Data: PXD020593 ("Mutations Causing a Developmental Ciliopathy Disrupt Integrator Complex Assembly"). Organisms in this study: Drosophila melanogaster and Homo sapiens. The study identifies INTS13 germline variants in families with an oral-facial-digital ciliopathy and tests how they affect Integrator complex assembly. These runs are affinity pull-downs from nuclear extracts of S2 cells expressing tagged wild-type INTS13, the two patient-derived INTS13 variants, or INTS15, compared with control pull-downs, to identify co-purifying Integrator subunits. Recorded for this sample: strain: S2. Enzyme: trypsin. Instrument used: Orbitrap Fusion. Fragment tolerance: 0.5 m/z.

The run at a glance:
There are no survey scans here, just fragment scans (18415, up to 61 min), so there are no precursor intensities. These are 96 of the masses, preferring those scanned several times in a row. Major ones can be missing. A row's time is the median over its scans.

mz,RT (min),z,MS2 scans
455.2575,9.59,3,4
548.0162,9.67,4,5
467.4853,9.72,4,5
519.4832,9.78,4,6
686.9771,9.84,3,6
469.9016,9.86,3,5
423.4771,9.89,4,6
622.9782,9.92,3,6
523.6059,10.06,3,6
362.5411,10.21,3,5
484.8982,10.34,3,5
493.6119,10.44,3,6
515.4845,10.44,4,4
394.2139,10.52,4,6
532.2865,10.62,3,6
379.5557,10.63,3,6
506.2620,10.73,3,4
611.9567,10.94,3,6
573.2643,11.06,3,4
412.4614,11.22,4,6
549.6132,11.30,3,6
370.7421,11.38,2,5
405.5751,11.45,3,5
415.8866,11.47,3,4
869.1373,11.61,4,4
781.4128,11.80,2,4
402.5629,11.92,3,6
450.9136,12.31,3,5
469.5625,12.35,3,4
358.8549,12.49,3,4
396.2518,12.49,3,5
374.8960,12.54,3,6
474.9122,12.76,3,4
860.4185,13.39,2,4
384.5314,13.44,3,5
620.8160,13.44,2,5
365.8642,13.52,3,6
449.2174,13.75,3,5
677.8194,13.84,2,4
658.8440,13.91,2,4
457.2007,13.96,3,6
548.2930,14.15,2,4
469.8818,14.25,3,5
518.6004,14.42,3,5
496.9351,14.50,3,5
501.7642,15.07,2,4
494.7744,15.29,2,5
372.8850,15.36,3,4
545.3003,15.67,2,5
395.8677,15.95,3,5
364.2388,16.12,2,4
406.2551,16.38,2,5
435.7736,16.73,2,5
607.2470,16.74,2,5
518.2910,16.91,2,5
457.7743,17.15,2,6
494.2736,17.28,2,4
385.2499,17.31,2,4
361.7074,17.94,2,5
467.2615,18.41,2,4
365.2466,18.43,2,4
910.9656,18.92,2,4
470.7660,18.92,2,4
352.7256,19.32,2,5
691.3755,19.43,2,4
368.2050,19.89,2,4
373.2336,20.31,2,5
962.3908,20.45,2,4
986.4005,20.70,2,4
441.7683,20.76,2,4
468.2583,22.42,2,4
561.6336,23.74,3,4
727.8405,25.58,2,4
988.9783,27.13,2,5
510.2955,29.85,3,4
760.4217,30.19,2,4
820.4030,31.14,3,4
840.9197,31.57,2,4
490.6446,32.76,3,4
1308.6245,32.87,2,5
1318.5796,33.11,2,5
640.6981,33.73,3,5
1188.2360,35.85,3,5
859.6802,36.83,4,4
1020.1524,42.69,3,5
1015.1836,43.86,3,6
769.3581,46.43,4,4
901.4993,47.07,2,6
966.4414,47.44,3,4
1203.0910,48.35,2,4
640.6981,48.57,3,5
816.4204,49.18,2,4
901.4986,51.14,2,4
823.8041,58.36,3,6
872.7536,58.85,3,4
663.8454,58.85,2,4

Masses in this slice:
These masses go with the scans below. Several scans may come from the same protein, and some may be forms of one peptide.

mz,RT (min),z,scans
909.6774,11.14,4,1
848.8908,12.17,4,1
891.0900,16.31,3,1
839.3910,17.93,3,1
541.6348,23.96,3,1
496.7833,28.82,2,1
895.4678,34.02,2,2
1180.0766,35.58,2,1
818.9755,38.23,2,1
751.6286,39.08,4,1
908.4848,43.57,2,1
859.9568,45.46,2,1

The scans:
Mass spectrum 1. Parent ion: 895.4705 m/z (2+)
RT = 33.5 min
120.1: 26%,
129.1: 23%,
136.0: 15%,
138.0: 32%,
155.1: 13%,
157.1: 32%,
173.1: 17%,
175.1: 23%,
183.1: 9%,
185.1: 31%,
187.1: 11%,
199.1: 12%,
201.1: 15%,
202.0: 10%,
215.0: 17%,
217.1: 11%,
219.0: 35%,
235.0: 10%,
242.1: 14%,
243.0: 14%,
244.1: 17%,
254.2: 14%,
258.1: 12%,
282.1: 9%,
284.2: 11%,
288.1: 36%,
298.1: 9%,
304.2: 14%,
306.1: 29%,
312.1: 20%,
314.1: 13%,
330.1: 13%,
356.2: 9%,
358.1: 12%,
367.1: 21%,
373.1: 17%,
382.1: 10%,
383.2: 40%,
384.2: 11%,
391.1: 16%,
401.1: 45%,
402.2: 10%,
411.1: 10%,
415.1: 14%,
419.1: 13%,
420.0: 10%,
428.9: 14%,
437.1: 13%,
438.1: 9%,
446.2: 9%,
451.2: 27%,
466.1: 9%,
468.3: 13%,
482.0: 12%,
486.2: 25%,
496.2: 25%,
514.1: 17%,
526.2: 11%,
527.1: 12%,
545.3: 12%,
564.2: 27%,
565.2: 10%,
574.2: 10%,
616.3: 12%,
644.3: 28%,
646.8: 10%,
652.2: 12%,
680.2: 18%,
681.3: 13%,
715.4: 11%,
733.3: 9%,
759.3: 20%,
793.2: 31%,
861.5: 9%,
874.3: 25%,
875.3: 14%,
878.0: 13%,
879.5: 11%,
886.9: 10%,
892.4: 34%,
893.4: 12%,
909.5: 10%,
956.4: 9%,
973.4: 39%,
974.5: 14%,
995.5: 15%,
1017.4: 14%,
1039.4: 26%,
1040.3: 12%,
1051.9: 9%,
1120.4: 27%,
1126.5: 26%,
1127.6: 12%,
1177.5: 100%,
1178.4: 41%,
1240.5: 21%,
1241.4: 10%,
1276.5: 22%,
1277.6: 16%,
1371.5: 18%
Peak annotations: 1177.5 y10+; 401.1 b4+; 1178.4 y10+ isotope; 383.2 b4-H2O+; 973.4 y8+; 157.1 a2+ or y1-H2O+; 185.1 b2+; 644.3 y5+; 1120.4 y9+; 120.1 immonium F; 874.3 y7+; 486.2 a5+; 496.2 b5-H2O+; 175.1 y1+; 1276.5 y11+; 759.3 y6+; 514.1 b5+; 373.1 a4+; 1277.6 y11+ isotope; 974.5 y8+ isotope; 875.3 y7+ isotope; 304.2 y2+; 314.1 b3+; 545.3 y4+; 384.2 b4-H2O+ isotope; 402.2 b4+ isotope; 956.4 y8-NH3+
Ranked matches:
* ALESLVGFVDDVQLER (prob. 99%)
Protein: RH42110p (Dmel\CG11123, Q7JX95)

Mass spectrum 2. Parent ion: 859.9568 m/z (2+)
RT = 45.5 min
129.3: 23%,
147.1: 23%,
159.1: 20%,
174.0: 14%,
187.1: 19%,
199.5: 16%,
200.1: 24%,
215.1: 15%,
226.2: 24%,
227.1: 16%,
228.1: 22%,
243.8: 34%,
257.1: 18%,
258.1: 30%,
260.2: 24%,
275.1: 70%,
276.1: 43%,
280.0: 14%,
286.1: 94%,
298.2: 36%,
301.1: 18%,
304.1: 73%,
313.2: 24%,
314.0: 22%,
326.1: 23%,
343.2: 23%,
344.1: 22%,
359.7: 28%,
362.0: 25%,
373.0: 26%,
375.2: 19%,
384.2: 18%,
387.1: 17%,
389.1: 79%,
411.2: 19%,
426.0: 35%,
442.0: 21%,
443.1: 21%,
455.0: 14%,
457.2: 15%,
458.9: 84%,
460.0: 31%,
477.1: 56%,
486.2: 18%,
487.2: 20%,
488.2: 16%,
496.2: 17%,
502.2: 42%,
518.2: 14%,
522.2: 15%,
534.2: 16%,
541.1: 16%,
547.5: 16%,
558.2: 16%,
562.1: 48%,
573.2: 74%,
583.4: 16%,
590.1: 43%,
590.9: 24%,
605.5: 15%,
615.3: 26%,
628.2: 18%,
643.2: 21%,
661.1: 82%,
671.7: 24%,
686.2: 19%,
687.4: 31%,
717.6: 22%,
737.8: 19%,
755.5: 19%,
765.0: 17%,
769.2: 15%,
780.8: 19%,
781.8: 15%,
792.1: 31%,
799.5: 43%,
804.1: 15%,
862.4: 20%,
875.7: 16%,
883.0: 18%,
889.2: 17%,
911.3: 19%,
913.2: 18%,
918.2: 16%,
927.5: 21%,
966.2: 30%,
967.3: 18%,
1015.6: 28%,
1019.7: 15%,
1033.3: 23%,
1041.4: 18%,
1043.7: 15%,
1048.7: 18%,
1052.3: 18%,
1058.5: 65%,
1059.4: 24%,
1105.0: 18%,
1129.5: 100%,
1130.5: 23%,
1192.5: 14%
Peak annotations: 1129.5 y10+; 661.1 b6+; 389.1 y3+; 573.2 y5+; 275.1 b2+; 1058.5 y9+; 477.1 b4+; 562.1 a5+; 276.1 y2+; 590.1 b5+; 799.5 y7+; 502.2 y4+; 792.1 b7+; 258.1 y2-H2O+; 362.0 b3+; 1059.4 y9+ isotope; 1130.5 y10+ isotope; 147.1 y1+; 1033.3 b9+; 643.2 b6-H2O+; 927.5 y8+; 686.2 y6+; 174.0 b1+
Ranked matches:
* (ac)-MTSDIAMQLIAILEK (prob. 99%)
Protein: Importin subunit beta (Fs(2)Ket, O18388)

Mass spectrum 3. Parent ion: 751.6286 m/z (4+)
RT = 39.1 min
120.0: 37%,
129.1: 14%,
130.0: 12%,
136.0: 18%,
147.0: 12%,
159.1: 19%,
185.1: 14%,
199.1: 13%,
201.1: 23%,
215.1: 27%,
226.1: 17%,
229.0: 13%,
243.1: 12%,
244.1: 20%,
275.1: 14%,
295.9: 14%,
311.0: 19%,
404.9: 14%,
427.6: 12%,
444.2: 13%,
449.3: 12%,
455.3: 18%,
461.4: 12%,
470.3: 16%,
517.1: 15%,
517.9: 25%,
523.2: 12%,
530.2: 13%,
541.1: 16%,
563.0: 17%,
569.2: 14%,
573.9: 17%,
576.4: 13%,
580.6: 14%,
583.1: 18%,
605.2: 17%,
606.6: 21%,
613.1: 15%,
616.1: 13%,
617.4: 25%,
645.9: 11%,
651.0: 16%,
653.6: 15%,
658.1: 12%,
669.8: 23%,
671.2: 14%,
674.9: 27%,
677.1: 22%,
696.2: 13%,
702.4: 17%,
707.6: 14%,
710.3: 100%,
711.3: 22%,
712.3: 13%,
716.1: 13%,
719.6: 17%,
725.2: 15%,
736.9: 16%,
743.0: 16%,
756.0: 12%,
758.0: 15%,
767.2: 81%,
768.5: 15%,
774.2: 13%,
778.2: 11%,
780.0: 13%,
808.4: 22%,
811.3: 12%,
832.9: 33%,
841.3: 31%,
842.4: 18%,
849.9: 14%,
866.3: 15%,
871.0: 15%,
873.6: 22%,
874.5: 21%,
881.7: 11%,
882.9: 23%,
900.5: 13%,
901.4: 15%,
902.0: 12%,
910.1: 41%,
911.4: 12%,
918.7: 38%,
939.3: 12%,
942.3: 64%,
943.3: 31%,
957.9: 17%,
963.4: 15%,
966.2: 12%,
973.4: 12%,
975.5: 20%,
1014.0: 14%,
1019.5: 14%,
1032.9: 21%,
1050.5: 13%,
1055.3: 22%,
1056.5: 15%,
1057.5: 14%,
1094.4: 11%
Peak annotations: 710.3 y7+; 767.2 b14++; 942.3 y9+; 918.7 b17++; 120.0 immonium F; 832.9 b15++; 841.3 y8+; 943.3 y9+ isotope; 674.9 b12++; 617.4 b11++; 882.9 b16++; 711.3 y7+ isotope; 808.4 b7+; 842.4 y8+ isotope; 573.9 b10++; 605.2 b5-NH3+; 129.1 y1-H2O+; 275.1 y3+; 147.0 y1+
Ranked matches:
* KVHEQDAPQISDAIMTALLTMFNSSAGK (prob. 99%)
Protein: Importin subunit beta (Fs(2)Ket, O18388)

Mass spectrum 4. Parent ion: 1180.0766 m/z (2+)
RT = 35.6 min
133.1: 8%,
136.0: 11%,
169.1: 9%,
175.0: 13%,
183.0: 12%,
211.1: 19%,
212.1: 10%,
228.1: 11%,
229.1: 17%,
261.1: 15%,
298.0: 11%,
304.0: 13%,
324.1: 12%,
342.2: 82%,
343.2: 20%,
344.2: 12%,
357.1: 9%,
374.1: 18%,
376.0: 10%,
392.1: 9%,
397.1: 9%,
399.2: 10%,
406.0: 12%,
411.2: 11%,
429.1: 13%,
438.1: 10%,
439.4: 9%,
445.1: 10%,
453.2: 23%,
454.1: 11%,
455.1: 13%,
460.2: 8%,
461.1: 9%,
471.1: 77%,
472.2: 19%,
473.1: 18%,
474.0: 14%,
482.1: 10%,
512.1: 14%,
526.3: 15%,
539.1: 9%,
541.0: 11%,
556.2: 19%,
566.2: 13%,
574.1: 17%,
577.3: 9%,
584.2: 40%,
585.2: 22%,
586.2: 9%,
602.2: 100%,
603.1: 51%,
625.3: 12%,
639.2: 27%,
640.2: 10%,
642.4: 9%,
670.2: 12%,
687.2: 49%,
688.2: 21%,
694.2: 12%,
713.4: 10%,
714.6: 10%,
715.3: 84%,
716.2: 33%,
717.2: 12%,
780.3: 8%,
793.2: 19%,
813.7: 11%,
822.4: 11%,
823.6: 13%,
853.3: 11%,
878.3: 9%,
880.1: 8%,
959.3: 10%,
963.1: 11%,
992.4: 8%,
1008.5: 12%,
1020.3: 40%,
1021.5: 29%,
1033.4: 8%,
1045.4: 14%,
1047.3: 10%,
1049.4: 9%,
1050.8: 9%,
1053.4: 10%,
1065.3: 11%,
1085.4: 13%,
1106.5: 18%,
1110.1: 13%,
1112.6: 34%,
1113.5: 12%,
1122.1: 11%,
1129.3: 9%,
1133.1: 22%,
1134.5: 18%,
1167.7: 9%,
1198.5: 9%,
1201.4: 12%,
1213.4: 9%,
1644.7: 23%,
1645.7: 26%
Peak annotations: 602.2 b5+; 715.3 b6+; 342.2 b3+; 603.1 b5+ isotope; 687.2 a6+; 584.2 b5-H2O+; 1020.3 y10+; 716.2 b6+ isotope; 1021.5 y10+ isotope; 1645.7 y16+ isotope; 1644.7 y16+; 793.2 y7+; 211.1 b2-H2O+; 574.1 a5+; 229.1 b2+; 304.0 y2+; 455.1 b4-H2O+; 1085.4 a10+; 175.0 y1+; 324.1 b3-H2O+; 445.1 a4+
Ranked matches:
* MPLMEIPATELIGGISGESEER (prob. 99%)
Protein: Smallminded, isoform A (smid, Q9VS62)

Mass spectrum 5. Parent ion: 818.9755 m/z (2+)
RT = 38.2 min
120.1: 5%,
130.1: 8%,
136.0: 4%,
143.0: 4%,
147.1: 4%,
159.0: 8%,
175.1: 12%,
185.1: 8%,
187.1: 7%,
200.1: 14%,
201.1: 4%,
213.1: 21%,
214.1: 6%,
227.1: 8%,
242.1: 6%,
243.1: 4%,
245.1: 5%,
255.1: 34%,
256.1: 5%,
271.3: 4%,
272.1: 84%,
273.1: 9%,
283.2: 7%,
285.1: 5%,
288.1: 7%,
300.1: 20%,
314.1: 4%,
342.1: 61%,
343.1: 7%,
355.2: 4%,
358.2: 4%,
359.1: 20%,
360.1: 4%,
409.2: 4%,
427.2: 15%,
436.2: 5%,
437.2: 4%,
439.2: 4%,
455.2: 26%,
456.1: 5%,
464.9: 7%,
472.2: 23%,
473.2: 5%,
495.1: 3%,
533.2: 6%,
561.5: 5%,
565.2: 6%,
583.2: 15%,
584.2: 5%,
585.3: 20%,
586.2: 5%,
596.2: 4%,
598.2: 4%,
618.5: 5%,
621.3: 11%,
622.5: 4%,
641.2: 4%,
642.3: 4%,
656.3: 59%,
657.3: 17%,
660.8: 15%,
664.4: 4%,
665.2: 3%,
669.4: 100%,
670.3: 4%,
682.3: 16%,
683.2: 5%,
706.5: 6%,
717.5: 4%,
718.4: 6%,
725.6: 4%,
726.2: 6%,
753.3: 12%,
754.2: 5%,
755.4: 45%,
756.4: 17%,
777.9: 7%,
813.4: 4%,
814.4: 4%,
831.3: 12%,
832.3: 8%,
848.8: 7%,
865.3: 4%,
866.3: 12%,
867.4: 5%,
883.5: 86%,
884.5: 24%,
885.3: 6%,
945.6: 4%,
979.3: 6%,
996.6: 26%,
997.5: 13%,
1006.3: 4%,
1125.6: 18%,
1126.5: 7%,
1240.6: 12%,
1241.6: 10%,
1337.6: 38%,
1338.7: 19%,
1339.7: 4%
Peak annotations: 669.4 y12++; 883.5 y8+; 272.1 a2+; 342.1 y3-NH3+; 656.3 y6+; 755.4 y7+; 1337.6 y12+; 455.2 y4-NH3+; 996.6 y9+; 884.5 y8+ isotope; 472.2 y4+; 300.1 b2+; 585.3 y5+; 359.1 y3+; 1338.7 y12+ isotope; 1125.6 y10+; 657.3 y6+ isotope; 756.4 y7+ isotope; 997.5 y9+ isotope; 175.1 y1+; 1240.6 y11+; 621.3 y11++; 1241.6 y11+ isotope; 1126.5 y10+ isotope; 288.1 y2+; 726.2 a6+; 456.1 y4-NH3+ isotope; 586.2 y5+ isotope; 473.2 y4+ isotope; 641.2 b5+; 360.1 y3+ isotope; 865.3 b7-NH3+
Ranked matches:
* WLPDEIQVALLAIR (prob. 99%)
Protein: REST corepressor (CoRest, Q59E36)

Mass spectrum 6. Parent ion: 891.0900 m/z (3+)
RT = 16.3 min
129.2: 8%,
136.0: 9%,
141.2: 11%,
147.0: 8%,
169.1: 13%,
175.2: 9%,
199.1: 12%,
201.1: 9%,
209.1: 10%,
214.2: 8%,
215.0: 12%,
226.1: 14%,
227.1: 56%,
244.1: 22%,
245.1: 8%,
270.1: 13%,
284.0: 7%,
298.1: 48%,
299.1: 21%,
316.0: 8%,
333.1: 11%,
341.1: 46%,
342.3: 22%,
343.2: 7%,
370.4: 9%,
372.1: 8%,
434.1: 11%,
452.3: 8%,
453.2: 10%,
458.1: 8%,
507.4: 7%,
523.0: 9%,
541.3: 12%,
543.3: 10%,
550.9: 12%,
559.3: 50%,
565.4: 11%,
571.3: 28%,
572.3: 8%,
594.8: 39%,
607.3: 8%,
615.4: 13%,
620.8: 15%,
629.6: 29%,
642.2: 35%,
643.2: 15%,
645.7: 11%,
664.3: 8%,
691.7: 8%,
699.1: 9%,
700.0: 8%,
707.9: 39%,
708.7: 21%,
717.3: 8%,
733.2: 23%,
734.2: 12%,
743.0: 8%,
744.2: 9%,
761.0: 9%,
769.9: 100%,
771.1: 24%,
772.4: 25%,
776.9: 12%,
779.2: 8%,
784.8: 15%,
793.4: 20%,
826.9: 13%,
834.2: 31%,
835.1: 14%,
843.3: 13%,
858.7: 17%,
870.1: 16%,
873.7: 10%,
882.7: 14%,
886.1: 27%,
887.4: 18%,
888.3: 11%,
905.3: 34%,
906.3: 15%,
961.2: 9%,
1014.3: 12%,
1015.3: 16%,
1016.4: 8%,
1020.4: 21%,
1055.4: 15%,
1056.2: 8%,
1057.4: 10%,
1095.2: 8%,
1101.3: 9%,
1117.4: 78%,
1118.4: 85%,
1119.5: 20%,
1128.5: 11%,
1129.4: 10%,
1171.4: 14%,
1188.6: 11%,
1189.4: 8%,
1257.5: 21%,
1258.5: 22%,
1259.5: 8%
Peak annotations: 1117.4 y11+; 559.3 y11++; 707.9 y14++; 594.8 y12++; 642.2 b6+; 905.3 y9+; 834.2 y8+; 571.3 b5+; 772.4 y15++; 733.2 y7+; 1258.5 y24++; 1257.5 b11+; 1020.4 y10+; 1015.3 y19++; 906.3 y9+ isotope; 643.2 b6+ isotope; 835.1 y8+ isotope; 270.1 b2+; 734.2 y7+ isotope; 333.1 y3+; 434.1 y4+; 453.2 y9++; 572.3 b5+ isotope; 316.0 y3-NH3+; 458.1 b4+
Ranked matches:
* RLTSLAEDQNEPEAPDATANNTSAR (prob. 99%)
Protein: RE52507p (Incenp, Q8IGP7)

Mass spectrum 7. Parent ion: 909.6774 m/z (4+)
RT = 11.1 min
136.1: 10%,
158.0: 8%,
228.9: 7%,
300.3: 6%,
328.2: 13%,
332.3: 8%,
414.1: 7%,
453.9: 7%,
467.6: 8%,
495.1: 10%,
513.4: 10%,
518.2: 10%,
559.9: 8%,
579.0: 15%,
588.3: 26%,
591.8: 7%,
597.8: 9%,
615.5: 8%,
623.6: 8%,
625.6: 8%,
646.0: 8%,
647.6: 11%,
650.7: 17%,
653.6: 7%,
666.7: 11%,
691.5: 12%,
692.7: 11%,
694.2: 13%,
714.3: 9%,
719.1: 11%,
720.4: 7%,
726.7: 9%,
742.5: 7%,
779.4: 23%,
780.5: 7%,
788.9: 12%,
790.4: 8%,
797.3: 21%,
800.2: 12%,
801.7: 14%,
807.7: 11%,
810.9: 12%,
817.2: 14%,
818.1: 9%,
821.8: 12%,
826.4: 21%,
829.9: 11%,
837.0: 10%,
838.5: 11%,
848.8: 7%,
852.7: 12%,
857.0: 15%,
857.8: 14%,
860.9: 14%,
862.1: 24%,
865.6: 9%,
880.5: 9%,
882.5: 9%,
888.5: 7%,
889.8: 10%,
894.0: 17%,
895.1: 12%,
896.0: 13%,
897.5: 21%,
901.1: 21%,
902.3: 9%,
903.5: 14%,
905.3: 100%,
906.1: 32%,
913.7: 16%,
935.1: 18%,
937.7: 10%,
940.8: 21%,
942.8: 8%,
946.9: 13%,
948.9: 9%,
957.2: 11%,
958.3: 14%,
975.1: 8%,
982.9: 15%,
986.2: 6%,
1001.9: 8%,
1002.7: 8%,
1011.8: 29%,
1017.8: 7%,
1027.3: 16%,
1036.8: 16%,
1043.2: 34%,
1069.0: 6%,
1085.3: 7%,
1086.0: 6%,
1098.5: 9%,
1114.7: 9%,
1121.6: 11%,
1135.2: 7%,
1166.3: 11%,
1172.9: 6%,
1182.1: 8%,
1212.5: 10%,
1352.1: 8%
Peak annotations: 1011.8 b21++; 779.4 b8-H2O+ or y16++; 797.3 b8+; 826.4 b17++; 1036.8 y22++; 691.5 y22+++; 518.2 b10++; 1098.5 y11+; 1352.1 y29++; 1135.2 y24-H2O++
Ranked matches:
* SRGPSPNTHTTGGVTNSASLVGSGNNSGHSGNANANEK (prob. 90%)
Protein: REST corepressor (CoRest, Q59E36)

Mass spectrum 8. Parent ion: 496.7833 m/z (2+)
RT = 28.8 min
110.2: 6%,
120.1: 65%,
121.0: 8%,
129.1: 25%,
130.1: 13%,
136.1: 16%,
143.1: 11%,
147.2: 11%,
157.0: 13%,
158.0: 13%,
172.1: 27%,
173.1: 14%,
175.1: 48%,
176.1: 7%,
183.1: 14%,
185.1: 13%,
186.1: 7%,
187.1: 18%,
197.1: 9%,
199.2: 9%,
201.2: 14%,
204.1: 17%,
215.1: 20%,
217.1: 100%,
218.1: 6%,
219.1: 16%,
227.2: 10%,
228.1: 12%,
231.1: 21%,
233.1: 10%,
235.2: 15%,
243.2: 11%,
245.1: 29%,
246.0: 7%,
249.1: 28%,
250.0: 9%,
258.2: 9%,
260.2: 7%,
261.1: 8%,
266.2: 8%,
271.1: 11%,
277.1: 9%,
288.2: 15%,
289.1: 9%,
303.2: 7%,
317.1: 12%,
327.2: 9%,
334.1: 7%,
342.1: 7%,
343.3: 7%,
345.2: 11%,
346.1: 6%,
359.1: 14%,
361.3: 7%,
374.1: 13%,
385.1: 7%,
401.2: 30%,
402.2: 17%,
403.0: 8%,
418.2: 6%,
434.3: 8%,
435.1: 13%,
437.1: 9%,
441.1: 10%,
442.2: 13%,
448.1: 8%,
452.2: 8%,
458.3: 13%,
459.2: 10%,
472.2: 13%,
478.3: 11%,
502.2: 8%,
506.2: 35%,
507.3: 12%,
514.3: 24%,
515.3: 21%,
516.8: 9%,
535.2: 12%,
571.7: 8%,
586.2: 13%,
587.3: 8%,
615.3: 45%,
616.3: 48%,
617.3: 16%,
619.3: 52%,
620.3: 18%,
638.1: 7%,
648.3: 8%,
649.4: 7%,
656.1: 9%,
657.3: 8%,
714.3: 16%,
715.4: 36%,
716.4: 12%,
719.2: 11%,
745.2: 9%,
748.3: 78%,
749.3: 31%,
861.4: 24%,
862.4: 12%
Peak annotations: 217.1 a2+; 748.3 y6+; 120.1 immonium F; 619.3 y5+; 175.1 y1+; 506.2 y4+; 749.3 y6+ isotope; 245.1 b2+; 861.4 y7+; 620.3 y5+ isotope; 288.2 y2+; 374.1 b3+; 157.0 y1-H2O+; 435.1 y3+; 507.3 y4+ isotope; 862.4 y7+ isotope; 271.1 y2-NH3+; 418.2 y3-NH3+
Ranked matches:
* MLEIAFLR (prob. 99%)
Protein: RH42110p (Dmel\CG11123, Q7JX95)

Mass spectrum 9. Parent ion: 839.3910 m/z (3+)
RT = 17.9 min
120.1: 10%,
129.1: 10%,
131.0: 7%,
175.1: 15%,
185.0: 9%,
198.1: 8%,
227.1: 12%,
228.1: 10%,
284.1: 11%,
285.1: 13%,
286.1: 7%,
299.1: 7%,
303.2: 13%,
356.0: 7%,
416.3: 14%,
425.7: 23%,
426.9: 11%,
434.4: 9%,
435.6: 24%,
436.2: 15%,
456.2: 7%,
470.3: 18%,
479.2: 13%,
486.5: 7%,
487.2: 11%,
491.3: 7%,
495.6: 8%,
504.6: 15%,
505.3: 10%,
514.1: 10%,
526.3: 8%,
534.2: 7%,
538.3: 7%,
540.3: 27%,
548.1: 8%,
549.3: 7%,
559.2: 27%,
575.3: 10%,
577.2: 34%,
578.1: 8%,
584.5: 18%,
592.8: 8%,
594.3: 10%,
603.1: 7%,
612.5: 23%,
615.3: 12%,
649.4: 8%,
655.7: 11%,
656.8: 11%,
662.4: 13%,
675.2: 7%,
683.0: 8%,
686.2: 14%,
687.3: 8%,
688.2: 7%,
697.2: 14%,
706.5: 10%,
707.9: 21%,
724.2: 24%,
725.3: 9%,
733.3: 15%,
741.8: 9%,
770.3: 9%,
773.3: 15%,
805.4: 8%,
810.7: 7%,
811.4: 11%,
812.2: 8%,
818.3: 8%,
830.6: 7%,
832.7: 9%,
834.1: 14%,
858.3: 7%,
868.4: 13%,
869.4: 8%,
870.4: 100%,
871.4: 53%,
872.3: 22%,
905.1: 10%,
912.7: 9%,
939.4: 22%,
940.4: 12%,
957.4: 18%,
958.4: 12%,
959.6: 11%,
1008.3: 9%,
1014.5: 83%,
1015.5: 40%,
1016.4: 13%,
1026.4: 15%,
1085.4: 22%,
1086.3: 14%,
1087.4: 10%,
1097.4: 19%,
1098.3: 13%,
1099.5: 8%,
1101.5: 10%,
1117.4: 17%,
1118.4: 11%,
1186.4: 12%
Peak annotations: 707.9 y14++; 1117.4 y11+; 175.1 y1+; 733.3 y7+; 662.4 y6+; 615.3 b6+; 1118.4 y11+ isotope; 284.1 b3-H2O+; 1101.5 b10+; 548.1 y5+; 858.3 b8+
Ranked matches:
* LTSLAEDQNEPEAPDATANNTSAR via the M+1 peak (prob. 99%)
Protein: RE52507p (Incenp, Q8IGP7)

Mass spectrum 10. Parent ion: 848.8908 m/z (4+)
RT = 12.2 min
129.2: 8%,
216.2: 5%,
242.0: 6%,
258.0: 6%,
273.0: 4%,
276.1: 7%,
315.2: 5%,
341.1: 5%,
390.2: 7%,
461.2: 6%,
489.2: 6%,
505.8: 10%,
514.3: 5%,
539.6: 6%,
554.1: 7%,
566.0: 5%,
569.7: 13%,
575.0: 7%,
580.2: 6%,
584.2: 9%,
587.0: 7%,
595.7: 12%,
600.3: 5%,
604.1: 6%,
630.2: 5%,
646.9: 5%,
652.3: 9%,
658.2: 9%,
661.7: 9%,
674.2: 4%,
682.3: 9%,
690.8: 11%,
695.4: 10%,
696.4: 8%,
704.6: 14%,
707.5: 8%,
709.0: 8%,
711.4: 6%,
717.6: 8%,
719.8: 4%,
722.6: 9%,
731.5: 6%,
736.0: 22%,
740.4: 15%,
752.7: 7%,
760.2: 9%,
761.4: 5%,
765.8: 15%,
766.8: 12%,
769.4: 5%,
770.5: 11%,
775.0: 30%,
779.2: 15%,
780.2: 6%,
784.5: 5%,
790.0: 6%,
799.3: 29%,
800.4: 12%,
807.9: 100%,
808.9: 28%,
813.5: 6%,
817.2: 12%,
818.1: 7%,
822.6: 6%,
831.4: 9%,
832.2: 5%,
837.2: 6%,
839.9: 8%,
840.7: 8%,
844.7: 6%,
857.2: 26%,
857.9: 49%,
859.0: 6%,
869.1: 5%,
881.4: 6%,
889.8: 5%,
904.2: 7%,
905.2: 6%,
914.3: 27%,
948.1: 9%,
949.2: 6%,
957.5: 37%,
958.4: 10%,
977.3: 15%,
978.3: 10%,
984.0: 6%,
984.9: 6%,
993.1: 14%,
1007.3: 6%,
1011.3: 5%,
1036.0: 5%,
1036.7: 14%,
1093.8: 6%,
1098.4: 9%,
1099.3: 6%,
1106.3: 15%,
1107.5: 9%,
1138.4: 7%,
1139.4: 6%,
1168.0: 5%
Peak annotations: 807.9 y17++; 957.5 y20++; 799.3 y8-H2O+; 914.3 y19++; 736.0 y15++; 1106.3 b12+; 740.4 b16++; 1036.7 y22++; 993.1 y21++; 800.4 y8-H2O+ isotope; 817.2 y8+; 1107.5 b12+ isotope; 760.2 y7+; 831.4 b18-H2O++; 1098.4 y11+; 390.2 y3+; 276.1 y2+; 818.1 y8+ isotope; 461.2 y4+; 242.0 b3+; 1099.3 y11+ isotope
Ranked matches:
* GPSPNTHTTGGVTNSASLVGSGNNSGHSGNANANEK (prob. 99%)
Protein: REST corepressor (CoRest, Q59E36)

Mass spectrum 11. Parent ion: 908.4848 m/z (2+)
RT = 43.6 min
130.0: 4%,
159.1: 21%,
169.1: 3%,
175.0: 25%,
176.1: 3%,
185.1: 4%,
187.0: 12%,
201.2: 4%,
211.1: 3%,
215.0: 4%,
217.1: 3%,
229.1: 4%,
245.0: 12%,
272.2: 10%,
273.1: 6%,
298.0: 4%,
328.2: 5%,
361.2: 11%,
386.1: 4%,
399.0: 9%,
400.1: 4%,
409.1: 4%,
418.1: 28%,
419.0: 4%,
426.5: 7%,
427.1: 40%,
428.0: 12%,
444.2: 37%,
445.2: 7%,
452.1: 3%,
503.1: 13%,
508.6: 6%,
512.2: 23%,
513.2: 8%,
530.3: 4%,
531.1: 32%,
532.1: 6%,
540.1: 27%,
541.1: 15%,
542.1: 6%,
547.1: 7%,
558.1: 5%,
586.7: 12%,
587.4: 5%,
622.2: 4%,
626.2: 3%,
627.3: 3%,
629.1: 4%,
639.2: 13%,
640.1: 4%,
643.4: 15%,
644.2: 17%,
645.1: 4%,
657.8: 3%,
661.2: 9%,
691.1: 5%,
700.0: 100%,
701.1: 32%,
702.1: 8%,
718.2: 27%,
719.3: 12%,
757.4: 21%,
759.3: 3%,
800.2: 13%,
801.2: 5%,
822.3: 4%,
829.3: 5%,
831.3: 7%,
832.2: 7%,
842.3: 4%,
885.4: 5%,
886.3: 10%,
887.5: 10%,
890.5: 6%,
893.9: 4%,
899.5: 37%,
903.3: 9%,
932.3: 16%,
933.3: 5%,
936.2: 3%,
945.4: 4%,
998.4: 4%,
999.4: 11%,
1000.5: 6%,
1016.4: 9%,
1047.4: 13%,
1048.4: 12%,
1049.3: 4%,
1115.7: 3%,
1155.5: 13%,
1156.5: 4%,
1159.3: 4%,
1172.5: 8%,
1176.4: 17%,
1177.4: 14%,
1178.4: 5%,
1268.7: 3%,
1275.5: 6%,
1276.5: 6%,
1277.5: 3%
Peak annotations: 700.0 y13++; 444.2 y3+; 899.5 prec-H2O++; 531.1 b4+; 418.1 b3+; 175.0 y1+; 757.4 y14++; 644.2 b5+; 643.4 y12++; 503.1 a4+; 800.2 b7+; 1155.5 y11-NH3+; 586.7 y11++; 999.4 y9-NH3+; 886.3 y8-NH3+; 1016.4 y9+; 903.3 y8+; 1172.5 y11+; 445.2 y3+ isotope; 1000.5 y9-NH3+ isotope; 532.1 b4+ isotope; 801.2 b7+ isotope; 829.3 y7-NH3+; 998.4 y9-H2O+; 1156.5 y11-NH3+ isotope; 645.1 b5+ isotope; 419.0 b3+ isotope; 626.2 b5-H2O+; 1268.7 y12-NH3+; 759.3 y6+; 1115.7 y10+; 452.1 y8++
Ranked matches:
* (ac)-MEDILGVLGSLSDLRR (prob. 99%)
Protein: RE52507p (Incenp, Q8IGP7)

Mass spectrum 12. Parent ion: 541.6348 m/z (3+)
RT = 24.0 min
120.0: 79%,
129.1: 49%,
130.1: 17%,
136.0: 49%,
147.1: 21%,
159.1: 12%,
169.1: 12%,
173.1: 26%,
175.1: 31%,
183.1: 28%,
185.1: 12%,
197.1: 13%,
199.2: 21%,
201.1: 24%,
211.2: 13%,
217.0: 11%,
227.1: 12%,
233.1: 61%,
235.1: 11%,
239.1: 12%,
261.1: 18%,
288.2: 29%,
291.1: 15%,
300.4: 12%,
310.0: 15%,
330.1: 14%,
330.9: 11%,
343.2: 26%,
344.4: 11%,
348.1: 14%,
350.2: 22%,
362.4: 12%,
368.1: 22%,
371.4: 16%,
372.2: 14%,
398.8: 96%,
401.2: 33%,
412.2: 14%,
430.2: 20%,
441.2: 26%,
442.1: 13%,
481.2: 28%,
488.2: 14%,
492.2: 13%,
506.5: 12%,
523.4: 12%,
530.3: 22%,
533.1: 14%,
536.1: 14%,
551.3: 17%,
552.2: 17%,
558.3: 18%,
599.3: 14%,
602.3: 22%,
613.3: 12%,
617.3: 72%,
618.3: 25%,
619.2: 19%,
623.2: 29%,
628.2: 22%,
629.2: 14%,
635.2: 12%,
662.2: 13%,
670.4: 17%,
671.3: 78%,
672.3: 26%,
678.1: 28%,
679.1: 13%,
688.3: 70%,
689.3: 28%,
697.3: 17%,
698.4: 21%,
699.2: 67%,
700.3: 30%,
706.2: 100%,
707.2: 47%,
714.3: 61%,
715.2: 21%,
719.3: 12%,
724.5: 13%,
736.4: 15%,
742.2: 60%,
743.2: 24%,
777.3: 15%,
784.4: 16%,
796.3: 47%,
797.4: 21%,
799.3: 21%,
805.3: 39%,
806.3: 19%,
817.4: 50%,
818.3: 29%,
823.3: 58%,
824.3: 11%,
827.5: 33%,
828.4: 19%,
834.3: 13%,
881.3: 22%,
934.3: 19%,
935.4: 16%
Peak annotations: 120.0 immonium F; 671.3 y6+; 742.2 b6+; 129.1 y1-H2O+; 481.2 b4+; 441.2 y8++; 343.2 y3+; 672.3 y6+ isotope; 743.2 b6+ isotope; 628.2 b5+ or y11++; 368.1 b3+; 350.2 b3-H2O+; 147.1 y1+; 430.2 y4+; 558.3 y5+; 784.4 y7+; 211.2 a2+; 239.1 b2+
Ranked matches:
* THELFNPLLQSPVK (prob. 99%)
Protein: RE52507p (Incenp, Q8IGP7)

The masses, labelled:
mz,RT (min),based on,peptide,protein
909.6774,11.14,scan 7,SRGPSPNTHTTGGVTNSASLVGSGNNSGHSGNANANEK,CoRest
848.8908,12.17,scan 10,GPSPNTHTTGGVTNSASLVGSGNNSGHSGNANANEK,CoRest
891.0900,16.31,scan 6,RLTSLAEDQNEPEAPDATANNTSAR,Incenp
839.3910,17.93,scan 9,LTSLAEDQNEPEAPDATANNTSAR via the M+1 peak,Incenp
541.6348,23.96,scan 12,THELFNPLLQSPVK,Incenp
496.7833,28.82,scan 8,MLEIAFLR,RH42110p (Q7JX95)
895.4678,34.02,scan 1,ALESLVGFVDDVQLER,RH42110p (Q7JX95)
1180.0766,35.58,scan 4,MPLMEIPATELIGGISGESEER,smid
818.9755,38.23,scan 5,WLPDEIQVALLAIR,CoRest
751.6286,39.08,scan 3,KVHEQDAPQISDAIMTALLTMFNSSAGK,Fs(2)Ket
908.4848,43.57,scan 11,(ac)-MEDILGVLGSLSDLRR,Incenp
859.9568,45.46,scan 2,(ac)-MTSDIAMQLIAILEK,Fs(2)Ket

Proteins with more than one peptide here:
- Scans 1 and 8: 2 peptides of RH42110p (Dmel\CG11123, Q7JX95). These scans cover residues 90-105 and 130-137 of its 665 residues.
- Scans 2 and 3: 2 peptides of Importin subunit beta (Fs(2)Ket, O18388). These scans cover residues 1-15 and 599-626 of its 884 residues.
- Scans 5, 7 and 10: 3 peptides of REST corepressor (CoRest, Q59E36). These scans cover residues 18-55 and 307-320 of its 590 residues.
- Scans 6, 9, 11 and 12: 4 peptides of RE52507p (Incenp, Q8IGP7). These scans cover residues 27-42, 97-121 and 458-471 of its 781 residues.